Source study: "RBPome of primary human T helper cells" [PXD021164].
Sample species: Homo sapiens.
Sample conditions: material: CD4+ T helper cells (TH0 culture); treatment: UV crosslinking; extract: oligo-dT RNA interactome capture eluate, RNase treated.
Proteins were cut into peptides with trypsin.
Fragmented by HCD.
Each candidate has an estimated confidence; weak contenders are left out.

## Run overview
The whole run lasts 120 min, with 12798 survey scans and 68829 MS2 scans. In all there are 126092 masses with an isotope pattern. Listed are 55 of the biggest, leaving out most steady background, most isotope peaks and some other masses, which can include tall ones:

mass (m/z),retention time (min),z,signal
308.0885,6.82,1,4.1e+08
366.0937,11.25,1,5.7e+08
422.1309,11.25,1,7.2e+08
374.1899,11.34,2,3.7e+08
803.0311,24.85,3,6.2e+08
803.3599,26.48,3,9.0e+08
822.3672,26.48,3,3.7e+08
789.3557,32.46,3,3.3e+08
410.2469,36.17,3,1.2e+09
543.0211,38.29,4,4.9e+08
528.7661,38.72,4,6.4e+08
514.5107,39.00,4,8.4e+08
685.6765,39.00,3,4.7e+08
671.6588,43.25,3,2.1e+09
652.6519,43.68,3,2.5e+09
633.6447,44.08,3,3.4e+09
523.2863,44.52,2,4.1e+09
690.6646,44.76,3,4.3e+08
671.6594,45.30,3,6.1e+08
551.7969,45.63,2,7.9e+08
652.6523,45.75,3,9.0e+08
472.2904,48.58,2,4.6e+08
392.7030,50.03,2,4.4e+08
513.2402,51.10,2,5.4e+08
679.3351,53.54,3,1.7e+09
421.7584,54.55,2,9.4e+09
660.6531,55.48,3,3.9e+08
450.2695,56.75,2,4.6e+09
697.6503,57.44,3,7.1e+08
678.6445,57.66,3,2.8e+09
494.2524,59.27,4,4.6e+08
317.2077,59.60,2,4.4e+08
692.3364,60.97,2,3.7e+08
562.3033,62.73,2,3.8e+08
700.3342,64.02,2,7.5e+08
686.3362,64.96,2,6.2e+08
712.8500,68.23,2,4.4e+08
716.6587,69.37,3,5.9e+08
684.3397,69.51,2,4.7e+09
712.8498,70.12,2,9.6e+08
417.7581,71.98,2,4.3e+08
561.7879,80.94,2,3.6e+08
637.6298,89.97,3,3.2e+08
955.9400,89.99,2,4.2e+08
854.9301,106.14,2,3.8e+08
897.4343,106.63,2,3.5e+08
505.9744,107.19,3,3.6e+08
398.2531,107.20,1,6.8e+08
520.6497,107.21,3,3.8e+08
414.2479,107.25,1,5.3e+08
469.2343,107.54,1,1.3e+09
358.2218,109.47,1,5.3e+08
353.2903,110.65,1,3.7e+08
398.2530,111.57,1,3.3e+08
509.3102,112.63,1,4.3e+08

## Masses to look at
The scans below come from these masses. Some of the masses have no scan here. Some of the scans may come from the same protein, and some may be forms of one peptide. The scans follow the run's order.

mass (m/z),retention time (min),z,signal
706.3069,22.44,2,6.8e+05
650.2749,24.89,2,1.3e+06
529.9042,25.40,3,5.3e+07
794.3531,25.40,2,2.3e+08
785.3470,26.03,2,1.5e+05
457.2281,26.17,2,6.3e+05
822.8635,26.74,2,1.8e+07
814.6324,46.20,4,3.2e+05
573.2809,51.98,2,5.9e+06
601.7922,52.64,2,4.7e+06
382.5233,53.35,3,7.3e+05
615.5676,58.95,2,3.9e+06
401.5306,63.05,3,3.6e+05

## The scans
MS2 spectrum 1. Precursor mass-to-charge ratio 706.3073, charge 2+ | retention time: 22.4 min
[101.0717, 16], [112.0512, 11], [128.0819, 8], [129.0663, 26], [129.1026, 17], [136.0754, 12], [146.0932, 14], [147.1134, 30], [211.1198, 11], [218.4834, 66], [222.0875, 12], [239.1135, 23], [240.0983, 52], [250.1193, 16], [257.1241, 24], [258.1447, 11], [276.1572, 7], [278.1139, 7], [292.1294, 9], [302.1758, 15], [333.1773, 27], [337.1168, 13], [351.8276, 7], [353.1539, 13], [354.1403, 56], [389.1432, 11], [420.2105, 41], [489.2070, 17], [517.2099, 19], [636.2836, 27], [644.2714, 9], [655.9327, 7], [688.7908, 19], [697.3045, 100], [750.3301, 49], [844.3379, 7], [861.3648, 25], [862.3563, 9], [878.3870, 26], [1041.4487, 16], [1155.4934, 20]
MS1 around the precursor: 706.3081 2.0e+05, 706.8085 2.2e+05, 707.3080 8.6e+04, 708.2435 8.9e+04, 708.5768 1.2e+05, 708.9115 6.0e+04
Matches:
* QQNYQNSESGEK | 0.99
Fragment matches:
[101.0717, 16] a1, [112.0512, 11] ?, [128.0819, 8] ?, [129.0663, 26] ?, [129.1026, 17] y1-18, [136.0754, 12] imm(Y), [146.0932, 14] ?, [147.1134, 30] y1, [211.1198, 11] ?, [218.4834, 66] ?, [222.0875, 12] ?, [239.1135, 23] b2-18, [240.0983, 52] b2-17, [250.1193, 16] NY-28 internal, [257.1241, 24] b2, [258.1447, 11] y2-18, [276.1572, 7] y2, [278.1139, 7] NY internal, [292.1294, 9] YQ internal, [302.1758, 15] ?, [333.1773, 27] y3, [337.1168, 13] ?, [351.8276, 7] ?, [353.1539, 13] b3-18, [354.1403, 56] b3-17, [389.1432, 11] ?, [420.2105, 41] y4, [489.2070, 17] ?, [517.2099, 19] b4-17, [636.2836, 27] y6, [644.2714, 9] ?, [655.9327, 7] ?, [688.7908, 19] ?, [697.3045, 100] precursor-18(2+), [750.3301, 49] y7, [844.3379, 7] ?, [861.3648, 25] y8-17, [862.3563, 9] ?, [878.3870, 26] y8, [1041.4487, 16] y9, [1155.4934, 20] y10

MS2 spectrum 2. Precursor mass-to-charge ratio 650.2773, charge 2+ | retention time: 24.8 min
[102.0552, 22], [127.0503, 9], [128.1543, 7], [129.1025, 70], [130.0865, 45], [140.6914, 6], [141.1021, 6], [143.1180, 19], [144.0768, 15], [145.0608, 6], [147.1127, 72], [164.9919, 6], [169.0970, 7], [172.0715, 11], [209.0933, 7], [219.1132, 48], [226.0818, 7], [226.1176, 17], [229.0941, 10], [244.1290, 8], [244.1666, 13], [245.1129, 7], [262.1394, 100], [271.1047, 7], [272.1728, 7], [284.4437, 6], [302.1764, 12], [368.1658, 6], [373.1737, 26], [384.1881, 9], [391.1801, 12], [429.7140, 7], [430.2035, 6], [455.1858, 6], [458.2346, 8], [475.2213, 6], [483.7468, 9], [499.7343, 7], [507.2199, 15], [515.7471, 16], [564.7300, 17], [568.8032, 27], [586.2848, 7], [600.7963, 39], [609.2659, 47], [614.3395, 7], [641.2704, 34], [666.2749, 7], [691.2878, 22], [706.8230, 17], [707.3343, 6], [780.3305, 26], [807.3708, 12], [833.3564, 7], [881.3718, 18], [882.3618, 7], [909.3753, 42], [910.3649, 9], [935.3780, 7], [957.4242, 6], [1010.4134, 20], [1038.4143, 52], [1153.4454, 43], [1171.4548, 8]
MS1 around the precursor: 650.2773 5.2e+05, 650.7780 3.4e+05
Matches:
* (pyro)-QPREDGNEEDK | 0.99
Fragment matches:
[102.0552, 22] imm(E), [127.0503, 9] ?, [128.1543, 7] ?, [129.1025, 70] y1-18, [130.0865, 45] y1-17, [140.6914, 6] ?, [141.1021, 6] ?, [143.1180, 19] ?, [144.0768, 15] GN-28 internal, [145.0608, 6] ?, [147.1127, 72] y1, [164.9919, 6] ?, [169.0970, 7] ?, [172.0715, 11] GN internal, [209.0933, 7] b2, [219.1132, 48] ?, [226.0818, 7] ?, [226.1176, 17] ?, [229.0941, 10] ?, [244.1290, 8] y2-18, [244.1666, 13] ?, [245.1129, 7] y2-17, [262.1394, 100] y2, [271.1047, 7] ?, [272.1728, 7] ?, [284.4437, 6] ?, [302.1764, 12] ?, [368.1658, 6] ?, [373.1737, 26] y3-18, [384.1881, 9] ?, [391.1801, 12] y3, [429.7140, 7] ?, [430.2035, 6] ?, [455.1858, 6] b8(2+), [458.2346, 8] ?, [475.2213, 6] ?, [483.7468, 9] ?, [499.7343, 7] ?, [507.2199, 15] ?, [515.7471, 16] ?, [564.7300, 17] ?, [568.8032, 27] ?, [586.2848, 7] ?, [600.7963, 39] ?, [609.2659, 47] b5, [614.3395, 7] ?, [641.2704, 34] precursor-18(2+), [666.2749, 7] b6, [691.2878, 22] y6, [706.8230, 17] ?, [707.3343, 6] ?, [780.3305, 26] b7, [807.3708, 12] ?, [833.3564, 7] ?, [881.3718, 18] a8, [882.3618, 7] ?, [909.3753, 42] b8, [910.3649, 9] ?, [935.3780, 7] ?, [957.4242, 6] ?, [1010.4134, 20] a9, [1038.4143, 52] b9, [1153.4454, 43] b10, [1171.4548, 8] ?

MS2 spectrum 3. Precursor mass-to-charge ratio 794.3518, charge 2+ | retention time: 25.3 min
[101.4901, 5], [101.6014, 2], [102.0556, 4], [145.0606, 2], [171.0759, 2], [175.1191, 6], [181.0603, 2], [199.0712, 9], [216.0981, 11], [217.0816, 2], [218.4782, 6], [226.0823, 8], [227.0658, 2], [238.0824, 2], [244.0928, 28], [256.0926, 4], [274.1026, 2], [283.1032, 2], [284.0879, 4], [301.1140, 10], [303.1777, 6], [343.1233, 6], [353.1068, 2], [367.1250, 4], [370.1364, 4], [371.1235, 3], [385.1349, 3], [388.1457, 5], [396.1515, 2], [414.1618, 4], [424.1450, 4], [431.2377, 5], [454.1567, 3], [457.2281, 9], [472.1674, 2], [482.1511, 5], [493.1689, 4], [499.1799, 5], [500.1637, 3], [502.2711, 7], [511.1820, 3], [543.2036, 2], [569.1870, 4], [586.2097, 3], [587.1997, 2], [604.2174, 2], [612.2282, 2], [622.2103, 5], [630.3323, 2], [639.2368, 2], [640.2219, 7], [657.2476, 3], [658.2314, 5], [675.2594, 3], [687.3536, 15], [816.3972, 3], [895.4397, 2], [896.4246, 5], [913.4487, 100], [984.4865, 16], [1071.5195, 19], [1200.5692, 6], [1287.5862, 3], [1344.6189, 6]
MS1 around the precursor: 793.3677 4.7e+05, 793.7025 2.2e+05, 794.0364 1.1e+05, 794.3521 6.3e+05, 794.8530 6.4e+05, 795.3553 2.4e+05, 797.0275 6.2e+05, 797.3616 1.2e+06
Matches:
* NEGSESAPEGQAQQR | 0.99
Fragment matches:
[101.4901, 5] ?, [101.6014, 2] ?, [102.0556, 4] imm(E), [145.0606, 2] GS internal, [171.0759, 2] ?, [175.1191, 6] y1, [181.0603, 2] ?, [199.0712, 9] SE-18 internal, [216.0981, 11] a2, [217.0816, 2] SE internal, [218.4782, 6] ?, [226.0823, 8] b2-18, [227.0658, 2] b2-17, [238.0824, 2] ?, [244.0928, 28] b2, [256.0926, 4] EGS-18 internal, [274.1026, 2] EGS internal, [283.1032, 2] b3-18, [284.0879, 4] b3-17, [301.1140, 10] b3, [303.1777, 6] y2, [343.1233, 6] ?, [353.1068, 2] ?, [367.1250, 4] ?, [370.1364, 4] b4-18, [371.1235, 3] b4-17, [385.1349, 3] ?, [388.1457, 5] b4, [396.1515, 2] ?, [414.1618, 4] ?, [424.1450, 4] ?, [431.2377, 5] y3, [454.1567, 3] ?, [457.2281, 9] y8(2+), [472.1674, 2] ?, [482.1511, 5] ?, [493.1689, 4] ?, [499.1799, 5] b5-18, [500.1637, 3] b5-17, [502.2711, 7] y4, [511.1820, 3] ?, [543.2036, 2] ?, [569.1870, 4] ?, [586.2097, 3] b6-18, [587.1997, 2] b6-17, [604.2174, 2] b6, [612.2282, 2] ?, [622.2103, 5] ?, [630.3323, 2] y5, [639.2368, 2] ?, [640.2219, 7] ?, [657.2476, 3] b7-18, [658.2314, 5] b7-17, [675.2594, 3] b7, [687.3536, 15] y6, [816.3972, 3] y7, [895.4397, 2] y8-18, [896.4246, 5] y8-17, [913.4487, 100] y8, [984.4865, 16] y9, [1071.5195, 19] y10, [1200.5692, 6] y11, [1287.5862, 3] y12, [1344.6189, 6] y13

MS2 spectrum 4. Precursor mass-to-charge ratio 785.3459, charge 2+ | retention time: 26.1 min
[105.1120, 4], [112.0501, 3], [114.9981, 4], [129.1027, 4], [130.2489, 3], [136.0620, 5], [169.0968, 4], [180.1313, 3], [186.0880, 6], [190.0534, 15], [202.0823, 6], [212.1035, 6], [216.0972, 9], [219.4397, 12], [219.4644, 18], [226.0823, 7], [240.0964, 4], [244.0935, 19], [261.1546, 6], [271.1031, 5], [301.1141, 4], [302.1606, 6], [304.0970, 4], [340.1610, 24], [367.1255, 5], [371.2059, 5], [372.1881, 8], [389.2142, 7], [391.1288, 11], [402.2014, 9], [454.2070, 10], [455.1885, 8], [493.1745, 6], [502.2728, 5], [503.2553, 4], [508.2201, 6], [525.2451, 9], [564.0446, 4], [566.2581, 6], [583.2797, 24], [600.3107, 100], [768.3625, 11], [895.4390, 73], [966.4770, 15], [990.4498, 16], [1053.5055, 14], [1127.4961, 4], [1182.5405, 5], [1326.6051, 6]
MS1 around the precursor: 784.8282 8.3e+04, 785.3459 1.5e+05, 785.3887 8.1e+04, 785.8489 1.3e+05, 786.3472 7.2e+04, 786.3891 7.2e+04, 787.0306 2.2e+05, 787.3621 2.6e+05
Relative to scan 3, the neutral mass is about 18.01 Da lighter. Shared peaks include that scan's b2, b3 and y4. Moved by the same mass: scan 3's y8 to 895.44, y9 to 966.48, y10 to 1053.51, y11 to 1182.54, y13 to 1326.61.
Matches:
* NEGSESAPE(-h2o)GQAQQR | 0.85
* something else | 0.15
Fragment matches:
[105.1120, 4] ?, [112.0501, 3] ?, [114.9981, 4] ?, [129.1027, 4] ?, [130.2489, 3] ?, [136.0620, 5] ?, [169.0968, 4] ?, [180.1313, 3] ?, [186.0880, 6] ?, [190.0534, 15] ?, [202.0823, 6] ?, [212.1035, 6] ?, [216.0972, 9] a2, [219.4397, 12] ?, [219.4644, 18] ?, [226.0823, 7] b2-18, [240.0964, 4] ?, [244.0935, 19] b2, [261.1546, 6] ?, [271.1031, 5] ?, [301.1141, 4] b3, [302.1606, 6] ?, [304.0970, 4] ?, [340.1610, 24] ?, [367.1255, 5] ?, [371.2059, 5] ?, [372.1881, 8] ?, [389.2142, 7] ?, [391.1288, 11] ?, [402.2014, 9] ?, [454.2070, 10] ?, [455.1885, 8] ?, [493.1745, 6] ?, [502.2728, 5] y4, [503.2553, 4] ?, [508.2201, 6] ?, [525.2451, 9] ?, [564.0446, 4] ?, [566.2581, 6] ?, [583.2797, 24] ?, [600.3107, 100] ?, [768.3625, 11] ?, [895.4390, 73] y8, [966.4770, 15] y9, [990.4498, 16] ?, [1053.5055, 14] y10, [1127.4961, 4] ?, [1182.5405, 5] y11, [1326.6051, 6] y13

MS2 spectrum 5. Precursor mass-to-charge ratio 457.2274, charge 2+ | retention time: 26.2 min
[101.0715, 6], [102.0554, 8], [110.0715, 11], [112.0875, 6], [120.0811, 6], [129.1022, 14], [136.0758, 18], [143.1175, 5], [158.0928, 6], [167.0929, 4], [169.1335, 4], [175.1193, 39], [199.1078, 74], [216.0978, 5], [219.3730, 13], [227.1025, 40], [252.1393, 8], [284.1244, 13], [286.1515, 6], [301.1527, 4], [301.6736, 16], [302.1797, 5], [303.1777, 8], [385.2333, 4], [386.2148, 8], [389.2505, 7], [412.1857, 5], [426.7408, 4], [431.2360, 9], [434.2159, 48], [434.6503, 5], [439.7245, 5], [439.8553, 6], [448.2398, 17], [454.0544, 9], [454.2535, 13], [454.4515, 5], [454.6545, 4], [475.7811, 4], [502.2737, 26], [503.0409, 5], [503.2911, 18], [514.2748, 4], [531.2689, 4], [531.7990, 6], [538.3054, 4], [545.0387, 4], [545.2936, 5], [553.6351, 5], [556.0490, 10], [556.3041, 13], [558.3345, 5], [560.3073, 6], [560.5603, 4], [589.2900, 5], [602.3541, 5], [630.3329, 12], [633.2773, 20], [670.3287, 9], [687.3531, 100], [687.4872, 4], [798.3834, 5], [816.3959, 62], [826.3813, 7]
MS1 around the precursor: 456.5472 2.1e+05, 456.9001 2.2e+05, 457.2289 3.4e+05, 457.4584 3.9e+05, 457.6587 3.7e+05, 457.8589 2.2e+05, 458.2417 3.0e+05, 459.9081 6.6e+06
Compared with scan 3, the neutral mass is about 674.25 Da lighter. The peaks in common include that scan's y1, y2, y3, y4, y5, y6 and y7.
Matches:
* PEGQAQQR | 0.99
Fragment matches:
[101.0715, 6] imm(Q), [102.0554, 8] imm(E), [110.0715, 11] ?, [112.0875, 6] imm(R-17), [120.0811, 6] ?, [129.1022, 14] ?, [136.0758, 18] ?, [143.1175, 5] ?, [158.0928, 6] y1-17, [167.0929, 4] ?, [169.1335, 4] ?, [175.1193, 39] y1, [199.1078, 74] a2, [216.0978, 5] ?, [219.3730, 13] ?, [227.1025, 40] b2, [252.1393, 8] ?, [284.1244, 13] b3, [286.1515, 6] y2-17, [301.1527, 4] ?, [301.6736, 16] ?, [302.1797, 5] ?, [303.1777, 8] y2, [385.2333, 4] ?, [386.2148, 8] ?, [389.2505, 7] ?, [412.1857, 5] b4, [426.7408, 4] ?, [431.2360, 9] y3, [434.2159, 48] ?, [434.6503, 5] ?, [439.7245, 5] ?, [439.8553, 6] ?, [448.2398, 17] ?, [454.0544, 9] ?, [454.2535, 13] ?, [454.4515, 5] ?, [454.6545, 4] ?, [475.7811, 4] ?, [502.2737, 26] y4, [503.0409, 5] ?, [503.2911, 18] ?, [514.2748, 4] ?, [531.2689, 4] ?, [531.7990, 6] ?, [538.3054, 4] ?, [545.0387, 4] ?, [545.2936, 5] ?, [553.6351, 5] ?, [556.0490, 10] ?, [556.3041, 13] ?, [558.3345, 5] ?, [560.3073, 6] ?, [560.5603, 4] ?, [589.2900, 5] ?, [602.3541, 5] ?, [630.3329, 12] y5, [633.2773, 20] ?, [670.3287, 9] y6-17, [687.3531, 100] y6, [687.4872, 4] ?, [798.3834, 5] y7-18, [816.3959, 62] y7, [826.3813, 7] ?

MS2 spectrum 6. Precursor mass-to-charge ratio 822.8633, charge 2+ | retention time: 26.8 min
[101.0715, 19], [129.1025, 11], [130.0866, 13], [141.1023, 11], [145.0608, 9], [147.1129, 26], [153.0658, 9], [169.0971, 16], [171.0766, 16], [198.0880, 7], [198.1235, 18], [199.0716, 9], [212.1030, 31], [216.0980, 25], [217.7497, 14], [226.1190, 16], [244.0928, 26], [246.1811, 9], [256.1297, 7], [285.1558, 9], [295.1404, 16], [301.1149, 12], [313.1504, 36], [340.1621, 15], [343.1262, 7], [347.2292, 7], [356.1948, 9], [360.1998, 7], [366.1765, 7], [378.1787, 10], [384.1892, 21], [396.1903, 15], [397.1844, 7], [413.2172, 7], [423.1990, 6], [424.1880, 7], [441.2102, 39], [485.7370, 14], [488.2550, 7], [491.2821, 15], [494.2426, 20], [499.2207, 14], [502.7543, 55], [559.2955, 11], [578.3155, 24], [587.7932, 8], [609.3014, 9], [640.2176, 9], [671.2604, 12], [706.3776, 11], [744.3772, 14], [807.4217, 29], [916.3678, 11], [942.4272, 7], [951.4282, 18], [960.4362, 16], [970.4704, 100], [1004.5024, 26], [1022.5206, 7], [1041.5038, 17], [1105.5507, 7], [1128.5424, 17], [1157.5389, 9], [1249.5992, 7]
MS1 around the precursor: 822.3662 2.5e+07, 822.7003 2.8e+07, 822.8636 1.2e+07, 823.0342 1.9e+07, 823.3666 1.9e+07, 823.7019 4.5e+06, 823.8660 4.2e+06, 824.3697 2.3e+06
Matches: no reliable match

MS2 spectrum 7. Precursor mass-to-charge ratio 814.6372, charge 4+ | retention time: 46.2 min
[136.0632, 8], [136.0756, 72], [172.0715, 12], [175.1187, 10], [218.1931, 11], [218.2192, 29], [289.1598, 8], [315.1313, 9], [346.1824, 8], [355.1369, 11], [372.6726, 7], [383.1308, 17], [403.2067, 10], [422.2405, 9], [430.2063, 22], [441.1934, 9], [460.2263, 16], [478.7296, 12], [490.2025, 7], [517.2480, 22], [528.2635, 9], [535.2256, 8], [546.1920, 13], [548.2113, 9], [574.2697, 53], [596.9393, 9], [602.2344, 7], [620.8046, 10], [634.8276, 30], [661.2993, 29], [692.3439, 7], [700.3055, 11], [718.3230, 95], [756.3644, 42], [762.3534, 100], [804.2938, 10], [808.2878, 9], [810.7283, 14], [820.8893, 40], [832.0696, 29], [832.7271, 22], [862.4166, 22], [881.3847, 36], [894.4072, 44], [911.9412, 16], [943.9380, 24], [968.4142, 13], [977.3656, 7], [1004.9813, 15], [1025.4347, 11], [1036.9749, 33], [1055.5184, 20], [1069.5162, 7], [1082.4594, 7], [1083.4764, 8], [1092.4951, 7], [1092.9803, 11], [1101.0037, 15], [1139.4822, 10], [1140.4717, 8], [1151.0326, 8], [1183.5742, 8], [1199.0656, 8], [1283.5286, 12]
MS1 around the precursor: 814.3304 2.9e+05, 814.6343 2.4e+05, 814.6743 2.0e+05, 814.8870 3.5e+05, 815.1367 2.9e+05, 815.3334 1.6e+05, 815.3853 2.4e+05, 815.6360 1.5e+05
Matches:
* RP(ox)QYSNPPVQGEVM(ox)EGADNQGAGEQGRPVR | 0.35
* something else | 0.65
Fragment matches:
[136.0632, 8] ?, [136.0756, 72] imm(Y), [172.0715, 12] ?, [175.1187, 10] y1, [218.1931, 11] ?, [218.2192, 29] ?, [289.1598, 8] ?, [315.1313, 9] QGE internal, [346.1824, 8] ?, [355.1369, 11] ?, [372.6726, 7] b6-18(2+), [383.1308, 17] ?, [403.2067, 10] ?, [422.2405, 9] PPVQ internal, [430.2063, 22] b7(2+), [441.1934, 9] ?, [460.2263, 16] ?, [478.7296, 12] b8(2+), [490.2025, 7] ?, [517.2480, 22] ?, [528.2635, 9] b9(2+), [535.2256, 8] ?, [546.1920, 13] ?, [548.2113, 9] ?, [574.2697, 53] ?, [596.9393, 9] ?, [602.2344, 7] ?, [620.8046, 10] b11(2+), [634.8276, 30] y12(2+), [661.2993, 29] ?, [692.3439, 7] y13(2+), [700.3055, 11] ?, [718.3230, 95] ?, [756.3644, 42] y15(2+), [762.3534, 100] b6, [804.2938, 10] ?, [808.2878, 9] ?, [810.7283, 14] ?, [820.8893, 40] y16(2+), [832.0696, 29] y24(3+), [832.7271, 22] ?, [862.4166, 22] ?, [881.3847, 36] ?, [894.4072, 44] y17(2+), [911.9412, 16] y18-64(2+), [943.9380, 24] y18(2+), [968.4142, 13] ?, [977.3656, 7] ?, [1004.9813, 15] ?, [1025.4347, 11] ?, [1036.9749, 33] y20(2+), [1055.5184, 20] b9, [1069.5162, 7] ?, [1082.4594, 7] ?, [1083.4764, 8] ?, [1092.4951, 7] y21-17(2+), [1092.9803, 11] ?, [1101.0037, 15] y21(2+), [1139.4822, 10] ?, [1140.4717, 8] ?, [1151.0326, 8] ?, [1183.5742, 8] b10, [1199.0656, 8] y23(2+), [1283.5286, 12] ?

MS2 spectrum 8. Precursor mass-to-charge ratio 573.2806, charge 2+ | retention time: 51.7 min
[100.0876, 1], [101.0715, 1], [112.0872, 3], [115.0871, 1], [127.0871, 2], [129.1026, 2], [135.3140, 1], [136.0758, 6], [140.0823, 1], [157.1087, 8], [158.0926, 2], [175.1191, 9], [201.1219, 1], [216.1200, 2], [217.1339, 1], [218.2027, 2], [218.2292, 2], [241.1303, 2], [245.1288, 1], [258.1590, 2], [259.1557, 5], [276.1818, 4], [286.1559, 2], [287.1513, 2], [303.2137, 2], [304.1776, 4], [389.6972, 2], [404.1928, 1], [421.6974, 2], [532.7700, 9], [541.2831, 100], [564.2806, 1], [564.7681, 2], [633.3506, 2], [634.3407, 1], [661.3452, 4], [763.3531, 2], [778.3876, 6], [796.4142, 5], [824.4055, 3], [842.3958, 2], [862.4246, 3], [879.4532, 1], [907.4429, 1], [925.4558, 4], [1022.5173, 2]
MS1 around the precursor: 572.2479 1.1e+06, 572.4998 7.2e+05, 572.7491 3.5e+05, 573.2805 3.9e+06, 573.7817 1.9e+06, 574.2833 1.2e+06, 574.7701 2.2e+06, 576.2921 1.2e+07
Matches:
* RFPPYYM(ox)R | 0.99
Fragment matches:
[100.0876, 1] ?, [101.0715, 1] ?, [112.0872, 3] imm(R-17), [115.0871, 1] ?, [127.0871, 2] ?, [129.1026, 2] ?, [135.3140, 1] ?, [136.0758, 6] imm(Y), [140.0823, 1] ?, [157.1087, 8] y1-18, [158.0926, 2] y1-17, [175.1191, 9] y1, [201.1219, 1] ?, [216.1200, 2] ?, [217.1339, 1] ?, [218.2027, 2] ?, [218.2292, 2] ?, [241.1303, 2] b4-17(2+), [245.1288, 1] ?, [258.1590, 2] ?, [259.1557, 5] ?, [276.1818, 4] a2, [286.1559, 2] ?, [287.1513, 2] b2-17, [303.2137, 2] ?, [304.1776, 4] b2, [389.6972, 2] y6-64(2+), [404.1928, 1] b6-17(2+), [421.6974, 2] y6(2+), [532.7700, 9] ?, [541.2831, 100] precursor-64(2+), [564.2806, 1] precursor-18(2+), [564.7681, 2] precursor-17(2+), [633.3506, 2] a5, [634.3407, 1] ?, [661.3452, 4] b5, [763.3531, 2] ?, [778.3876, 6] y6-64, [796.4142, 5] a6, [824.4055, 3] b6, [842.3958, 2] y6, [862.4246, 3] ?, [879.4532, 1] ?, [907.4429, 1] b7-64, [925.4558, 4] y7-64, [1022.5173, 2] ?

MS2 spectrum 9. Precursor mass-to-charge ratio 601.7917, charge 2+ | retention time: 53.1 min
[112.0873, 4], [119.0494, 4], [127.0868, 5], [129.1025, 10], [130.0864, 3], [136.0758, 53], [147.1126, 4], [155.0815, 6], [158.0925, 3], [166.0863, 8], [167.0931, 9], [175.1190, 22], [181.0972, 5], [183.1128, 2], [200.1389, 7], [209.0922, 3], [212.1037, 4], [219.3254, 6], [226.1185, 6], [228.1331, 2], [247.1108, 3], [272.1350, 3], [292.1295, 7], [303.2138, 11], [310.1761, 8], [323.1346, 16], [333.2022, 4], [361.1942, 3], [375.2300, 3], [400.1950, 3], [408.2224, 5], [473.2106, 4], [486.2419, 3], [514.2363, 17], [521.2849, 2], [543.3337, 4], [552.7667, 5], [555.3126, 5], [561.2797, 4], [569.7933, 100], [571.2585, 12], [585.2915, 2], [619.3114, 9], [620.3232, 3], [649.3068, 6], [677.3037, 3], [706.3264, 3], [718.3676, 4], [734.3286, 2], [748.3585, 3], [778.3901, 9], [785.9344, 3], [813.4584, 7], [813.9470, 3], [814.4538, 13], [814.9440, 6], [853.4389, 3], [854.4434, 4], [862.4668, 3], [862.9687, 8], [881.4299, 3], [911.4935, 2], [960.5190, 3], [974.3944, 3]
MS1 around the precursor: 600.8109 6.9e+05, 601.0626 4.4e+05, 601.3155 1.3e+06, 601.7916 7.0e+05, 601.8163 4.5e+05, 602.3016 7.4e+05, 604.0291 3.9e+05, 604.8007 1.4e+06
Compared with scan 8, the neutral mass is about 57.02 Da heavier. Recurring here: scan 8's y1. Shifted by that mass: scan 8's b2 to 361.19, b5 to 718.37, b6 to 881.43.
Matches:
* (cam)-RFPPYYM(ox)R | 0.50
* something else | 0.50
Fragment matches:
[112.0873, 4] imm(R-17), [119.0494, 4] ?, [127.0868, 5] ?, [129.1025, 10] ?, [130.0864, 3] ?, [136.0758, 53] imm(Y), [147.1126, 4] ?, [155.0815, 6] ?, [158.0925, 3] y1-17, [166.0863, 8] ?, [167.0931, 9] ?, [175.1190, 22] y1, [181.0972, 5] ?, [183.1128, 2] ?, [200.1389, 7] ?, [209.0922, 3] ?, [212.1037, 4] ?, [219.3254, 6] ?, [226.1185, 6] ?, [228.1331, 2] ?, [247.1108, 3] ?, [272.1350, 3] ?, [292.1295, 7] ?, [303.2138, 11] ?, [310.1761, 8] ?, [323.1346, 16] ?, [333.2022, 4] a2, [361.1942, 3] b2, [375.2300, 3] ?, [400.1950, 3] ?, [408.2224, 5] ?, [473.2106, 4] ?, [486.2419, 3] ?, [514.2363, 17] ?, [521.2849, 2] ?, [543.3337, 4] ?, [552.7667, 5] ?, [555.3126, 5] ?, [561.2797, 4] ?, [569.7933, 100] precursor-64(2+), [571.2585, 12] ?, [585.2915, 2] ?, [619.3114, 9] ?, [620.3232, 3] ?, [649.3068, 6] ?, [677.3037, 3] ?, [706.3264, 3] ?, [718.3676, 4] b5, [734.3286, 2] ?, [748.3585, 3] ?, [778.3901, 9] y6-64, [785.9344, 3] ?, [813.4584, 7] ?, [813.9470, 3] ?, [814.4538, 13] ?, [814.9440, 6] ?, [853.4389, 3] a6, [854.4434, 4] ?, [862.4668, 3] ?, [862.9687, 8] ?, [881.4299, 3] b6, [911.4935, 2] ?, [960.5190, 3] ?, [974.3944, 3] ?

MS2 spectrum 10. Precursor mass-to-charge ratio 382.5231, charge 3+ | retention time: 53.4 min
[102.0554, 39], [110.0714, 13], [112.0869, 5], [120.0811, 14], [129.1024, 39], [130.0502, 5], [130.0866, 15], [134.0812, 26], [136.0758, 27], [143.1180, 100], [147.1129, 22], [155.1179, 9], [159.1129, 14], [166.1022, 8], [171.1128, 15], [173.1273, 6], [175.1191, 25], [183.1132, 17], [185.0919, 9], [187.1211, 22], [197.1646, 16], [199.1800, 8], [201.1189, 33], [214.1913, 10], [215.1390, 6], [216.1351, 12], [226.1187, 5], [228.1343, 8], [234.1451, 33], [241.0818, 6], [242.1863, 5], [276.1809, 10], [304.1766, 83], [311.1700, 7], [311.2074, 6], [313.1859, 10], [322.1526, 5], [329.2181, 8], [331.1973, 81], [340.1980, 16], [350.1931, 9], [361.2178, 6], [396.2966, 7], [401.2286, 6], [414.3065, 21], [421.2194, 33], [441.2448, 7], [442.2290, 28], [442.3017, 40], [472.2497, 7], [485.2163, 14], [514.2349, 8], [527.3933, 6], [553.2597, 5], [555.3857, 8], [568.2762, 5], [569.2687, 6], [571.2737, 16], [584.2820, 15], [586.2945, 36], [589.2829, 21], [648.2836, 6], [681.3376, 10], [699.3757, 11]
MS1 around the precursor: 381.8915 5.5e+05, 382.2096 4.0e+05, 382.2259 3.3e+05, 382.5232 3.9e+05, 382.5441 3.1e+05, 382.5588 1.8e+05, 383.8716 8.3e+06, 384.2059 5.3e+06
Matches:
* RFPPYYM(ox)R | 0.99
Fragment matches:
[102.0554, 39] ?, [110.0714, 13] ?, [112.0869, 5] imm(R-17), [120.0811, 14] imm(F), [129.1024, 39] ?, [130.0502, 5] ?, [130.0866, 15] ?, [134.0812, 26] ?, [136.0758, 27] imm(Y), [143.1180, 100] ?, [147.1129, 22] ?, [155.1179, 9] ?, [159.1129, 14] ?, [166.1022, 8] ?, [171.1128, 15] ?, [173.1273, 6] ?, [175.1191, 25] y1, [183.1132, 17] ?, [185.0919, 9] ?, [187.1211, 22] ?, [197.1646, 16] ?, [199.1800, 8] ?, [201.1189, 33] b3(2+), [214.1913, 10] ?, [215.1390, 6] ?, [216.1351, 12] ?, [226.1187, 5] ?, [228.1343, 8] ?, [234.1451, 33] ?, [241.0818, 6] ?, [242.1863, 5] ?, [276.1809, 10] a2, [304.1766, 83] b2, [311.1700, 7] ?, [311.2074, 6] ?, [313.1859, 10] ?, [322.1526, 5] y2, [329.2181, 8] ?, [331.1973, 81] ?, [340.1980, 16] ?, [350.1931, 9] ?, [361.2178, 6] ?, [396.2966, 7] ?, [401.2286, 6] b3, [414.3065, 21] ?, [421.2194, 33] y3-64, [441.2448, 7] ?, [442.2290, 28] ?, [442.3017, 40] ?, [472.2497, 7] ?, [485.2163, 14] y3, [514.2349, 8] ?, [527.3933, 6] ?, [553.2597, 5] ?, [555.3857, 8] ?, [568.2762, 5] ?, [569.2687, 6] ?, [571.2737, 16] ?, [584.2820, 15] y4-64, [586.2945, 36] ?, [589.2829, 21] ?, [648.2836, 6] y4, [681.3376, 10] y5-64, [699.3757, 11] ?
Looks chimeric with: KISILEEPSK/3 at m/z 381.89, with 147.11 (y1); 234.15 (y2); 242.19 (b2); 329.22 (b3); 331.20 (y3); 442.30 (b4); 555.39 (b5); 589.28 (y5)

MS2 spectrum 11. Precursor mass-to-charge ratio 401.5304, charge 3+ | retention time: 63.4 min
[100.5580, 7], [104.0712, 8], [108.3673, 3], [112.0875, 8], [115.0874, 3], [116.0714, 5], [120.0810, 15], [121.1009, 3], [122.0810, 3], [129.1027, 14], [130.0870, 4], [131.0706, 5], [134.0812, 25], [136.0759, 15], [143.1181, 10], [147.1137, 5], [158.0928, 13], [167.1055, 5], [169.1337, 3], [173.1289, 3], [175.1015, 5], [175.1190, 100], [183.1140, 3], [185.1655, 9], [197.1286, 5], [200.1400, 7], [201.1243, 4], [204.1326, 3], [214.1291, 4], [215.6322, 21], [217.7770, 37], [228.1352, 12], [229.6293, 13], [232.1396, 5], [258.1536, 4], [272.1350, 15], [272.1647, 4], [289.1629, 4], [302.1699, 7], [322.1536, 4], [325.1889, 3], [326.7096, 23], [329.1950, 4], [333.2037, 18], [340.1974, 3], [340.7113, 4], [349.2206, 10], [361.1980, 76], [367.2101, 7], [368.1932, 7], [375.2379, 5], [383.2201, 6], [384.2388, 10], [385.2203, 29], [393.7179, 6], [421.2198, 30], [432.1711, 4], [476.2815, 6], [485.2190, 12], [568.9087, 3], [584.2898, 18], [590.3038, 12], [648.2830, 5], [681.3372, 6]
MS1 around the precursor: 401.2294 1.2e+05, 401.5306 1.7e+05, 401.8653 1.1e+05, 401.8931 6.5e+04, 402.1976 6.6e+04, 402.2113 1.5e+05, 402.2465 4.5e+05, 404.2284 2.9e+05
Against scan 10, this peptide measures about 57.02 Da heavier. The peaks in common include that scan's y1, y2, y3 and y4. Shifted by that mass, divided by the ion's charge: scan 10's b2 to 361.20, b3(2+) to 229.63.
Matches:
* (cam)-RFPPYYM(ox)R | 0.85
* something else | 0.15
Fragment matches:
[100.5580, 7] ?, [104.0712, 8] ?, [108.3673, 3] ?, [112.0875, 8] imm(R-17), [115.0874, 3] ?, [116.0714, 5] ?, [120.0810, 15] imm(F), [121.1009, 3] ?, [122.0810, 3] ?, [129.1027, 14] ?, [130.0870, 4] ?, [131.0706, 5] ?, [134.0812, 25] ?, [136.0759, 15] imm(Y), [143.1181, 10] ?, [147.1137, 5] ?, [158.0928, 13] y1-17, [167.1055, 5] ?, [169.1337, 3] ?, [173.1289, 3] ?, [175.1015, 5] ?, [175.1190, 100] y1, [183.1140, 3] ?, [185.1655, 9] ?, [197.1286, 5] ?, [200.1400, 7] ?, [201.1243, 4] ?, [204.1326, 3] ?, [214.1291, 4] b1, [215.6322, 21] ?, [217.7770, 37] ?, [228.1352, 12] ?, [229.6293, 13] b3(2+), [232.1396, 5] ?, [258.1536, 4] ?, [272.1350, 15] ?, [272.1647, 4] ?, [289.1629, 4] ?, [302.1699, 7] ?, [322.1536, 4] y2, [325.1889, 3] ?, [326.7096, 23] ?, [329.1950, 4] ?, [333.2037, 18] a2, [340.1974, 3] ?, [340.7113, 4] ?, [349.2206, 10] ?, [361.1980, 76] b2, [367.2101, 7] ?, [368.1932, 7] ?, [375.2379, 5] ?, [383.2201, 6] ?, [384.2388, 10] ?, [385.2203, 29] ?, [393.7179, 6] ?, [421.2198, 30] y3-64, [432.1711, 4] ?, [476.2815, 6] ?, [485.2190, 12] y3, [568.9087, 3] ?, [584.2898, 18] ?, [590.3038, 12] ?, [648.2830, 5] y4, [681.3372, 6] y5-64

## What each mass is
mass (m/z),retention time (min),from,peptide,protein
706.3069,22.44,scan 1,QQNYQNSESGEK,YBX1
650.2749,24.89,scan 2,(pyro)-QPREDGNEEDK,YBX1
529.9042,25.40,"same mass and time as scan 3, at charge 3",NEGSESAPEGQAQQR,YBX1
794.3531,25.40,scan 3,NEGSESAPEGQAQQR,YBX1
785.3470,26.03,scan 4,NEGSESAPE(-h2o)GQAQQR,YBX1
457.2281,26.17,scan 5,PEGQAQQR,YBX1
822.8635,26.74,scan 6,no label,-
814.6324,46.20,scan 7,RP(ox)QYSNPPVQGEVM(ox)EGADNQGAGEQGRPVR (only a guess),"YBX1, if the peptide is right"
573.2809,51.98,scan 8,RFPPYYM(ox)R,YBX1
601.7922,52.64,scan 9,(cam)-RFPPYYM(ox)R (uncertain),"YBX1, if the peptide is right"
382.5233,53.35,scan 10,RFPPYYM(ox)R,YBX1
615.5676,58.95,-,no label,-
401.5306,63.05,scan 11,(cam)-RFPPYYM(ox)R,YBX1

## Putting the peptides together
- Scans 1, 2, 3, 4, 5, 8, 10 and 11: 5 peptides of Y-box-binding protein 1 (YBX1, P67809). These scans cover residues 159-185, 192-199 and 254-264 of its 324 residues. Scans 7 and 9 may belong here too.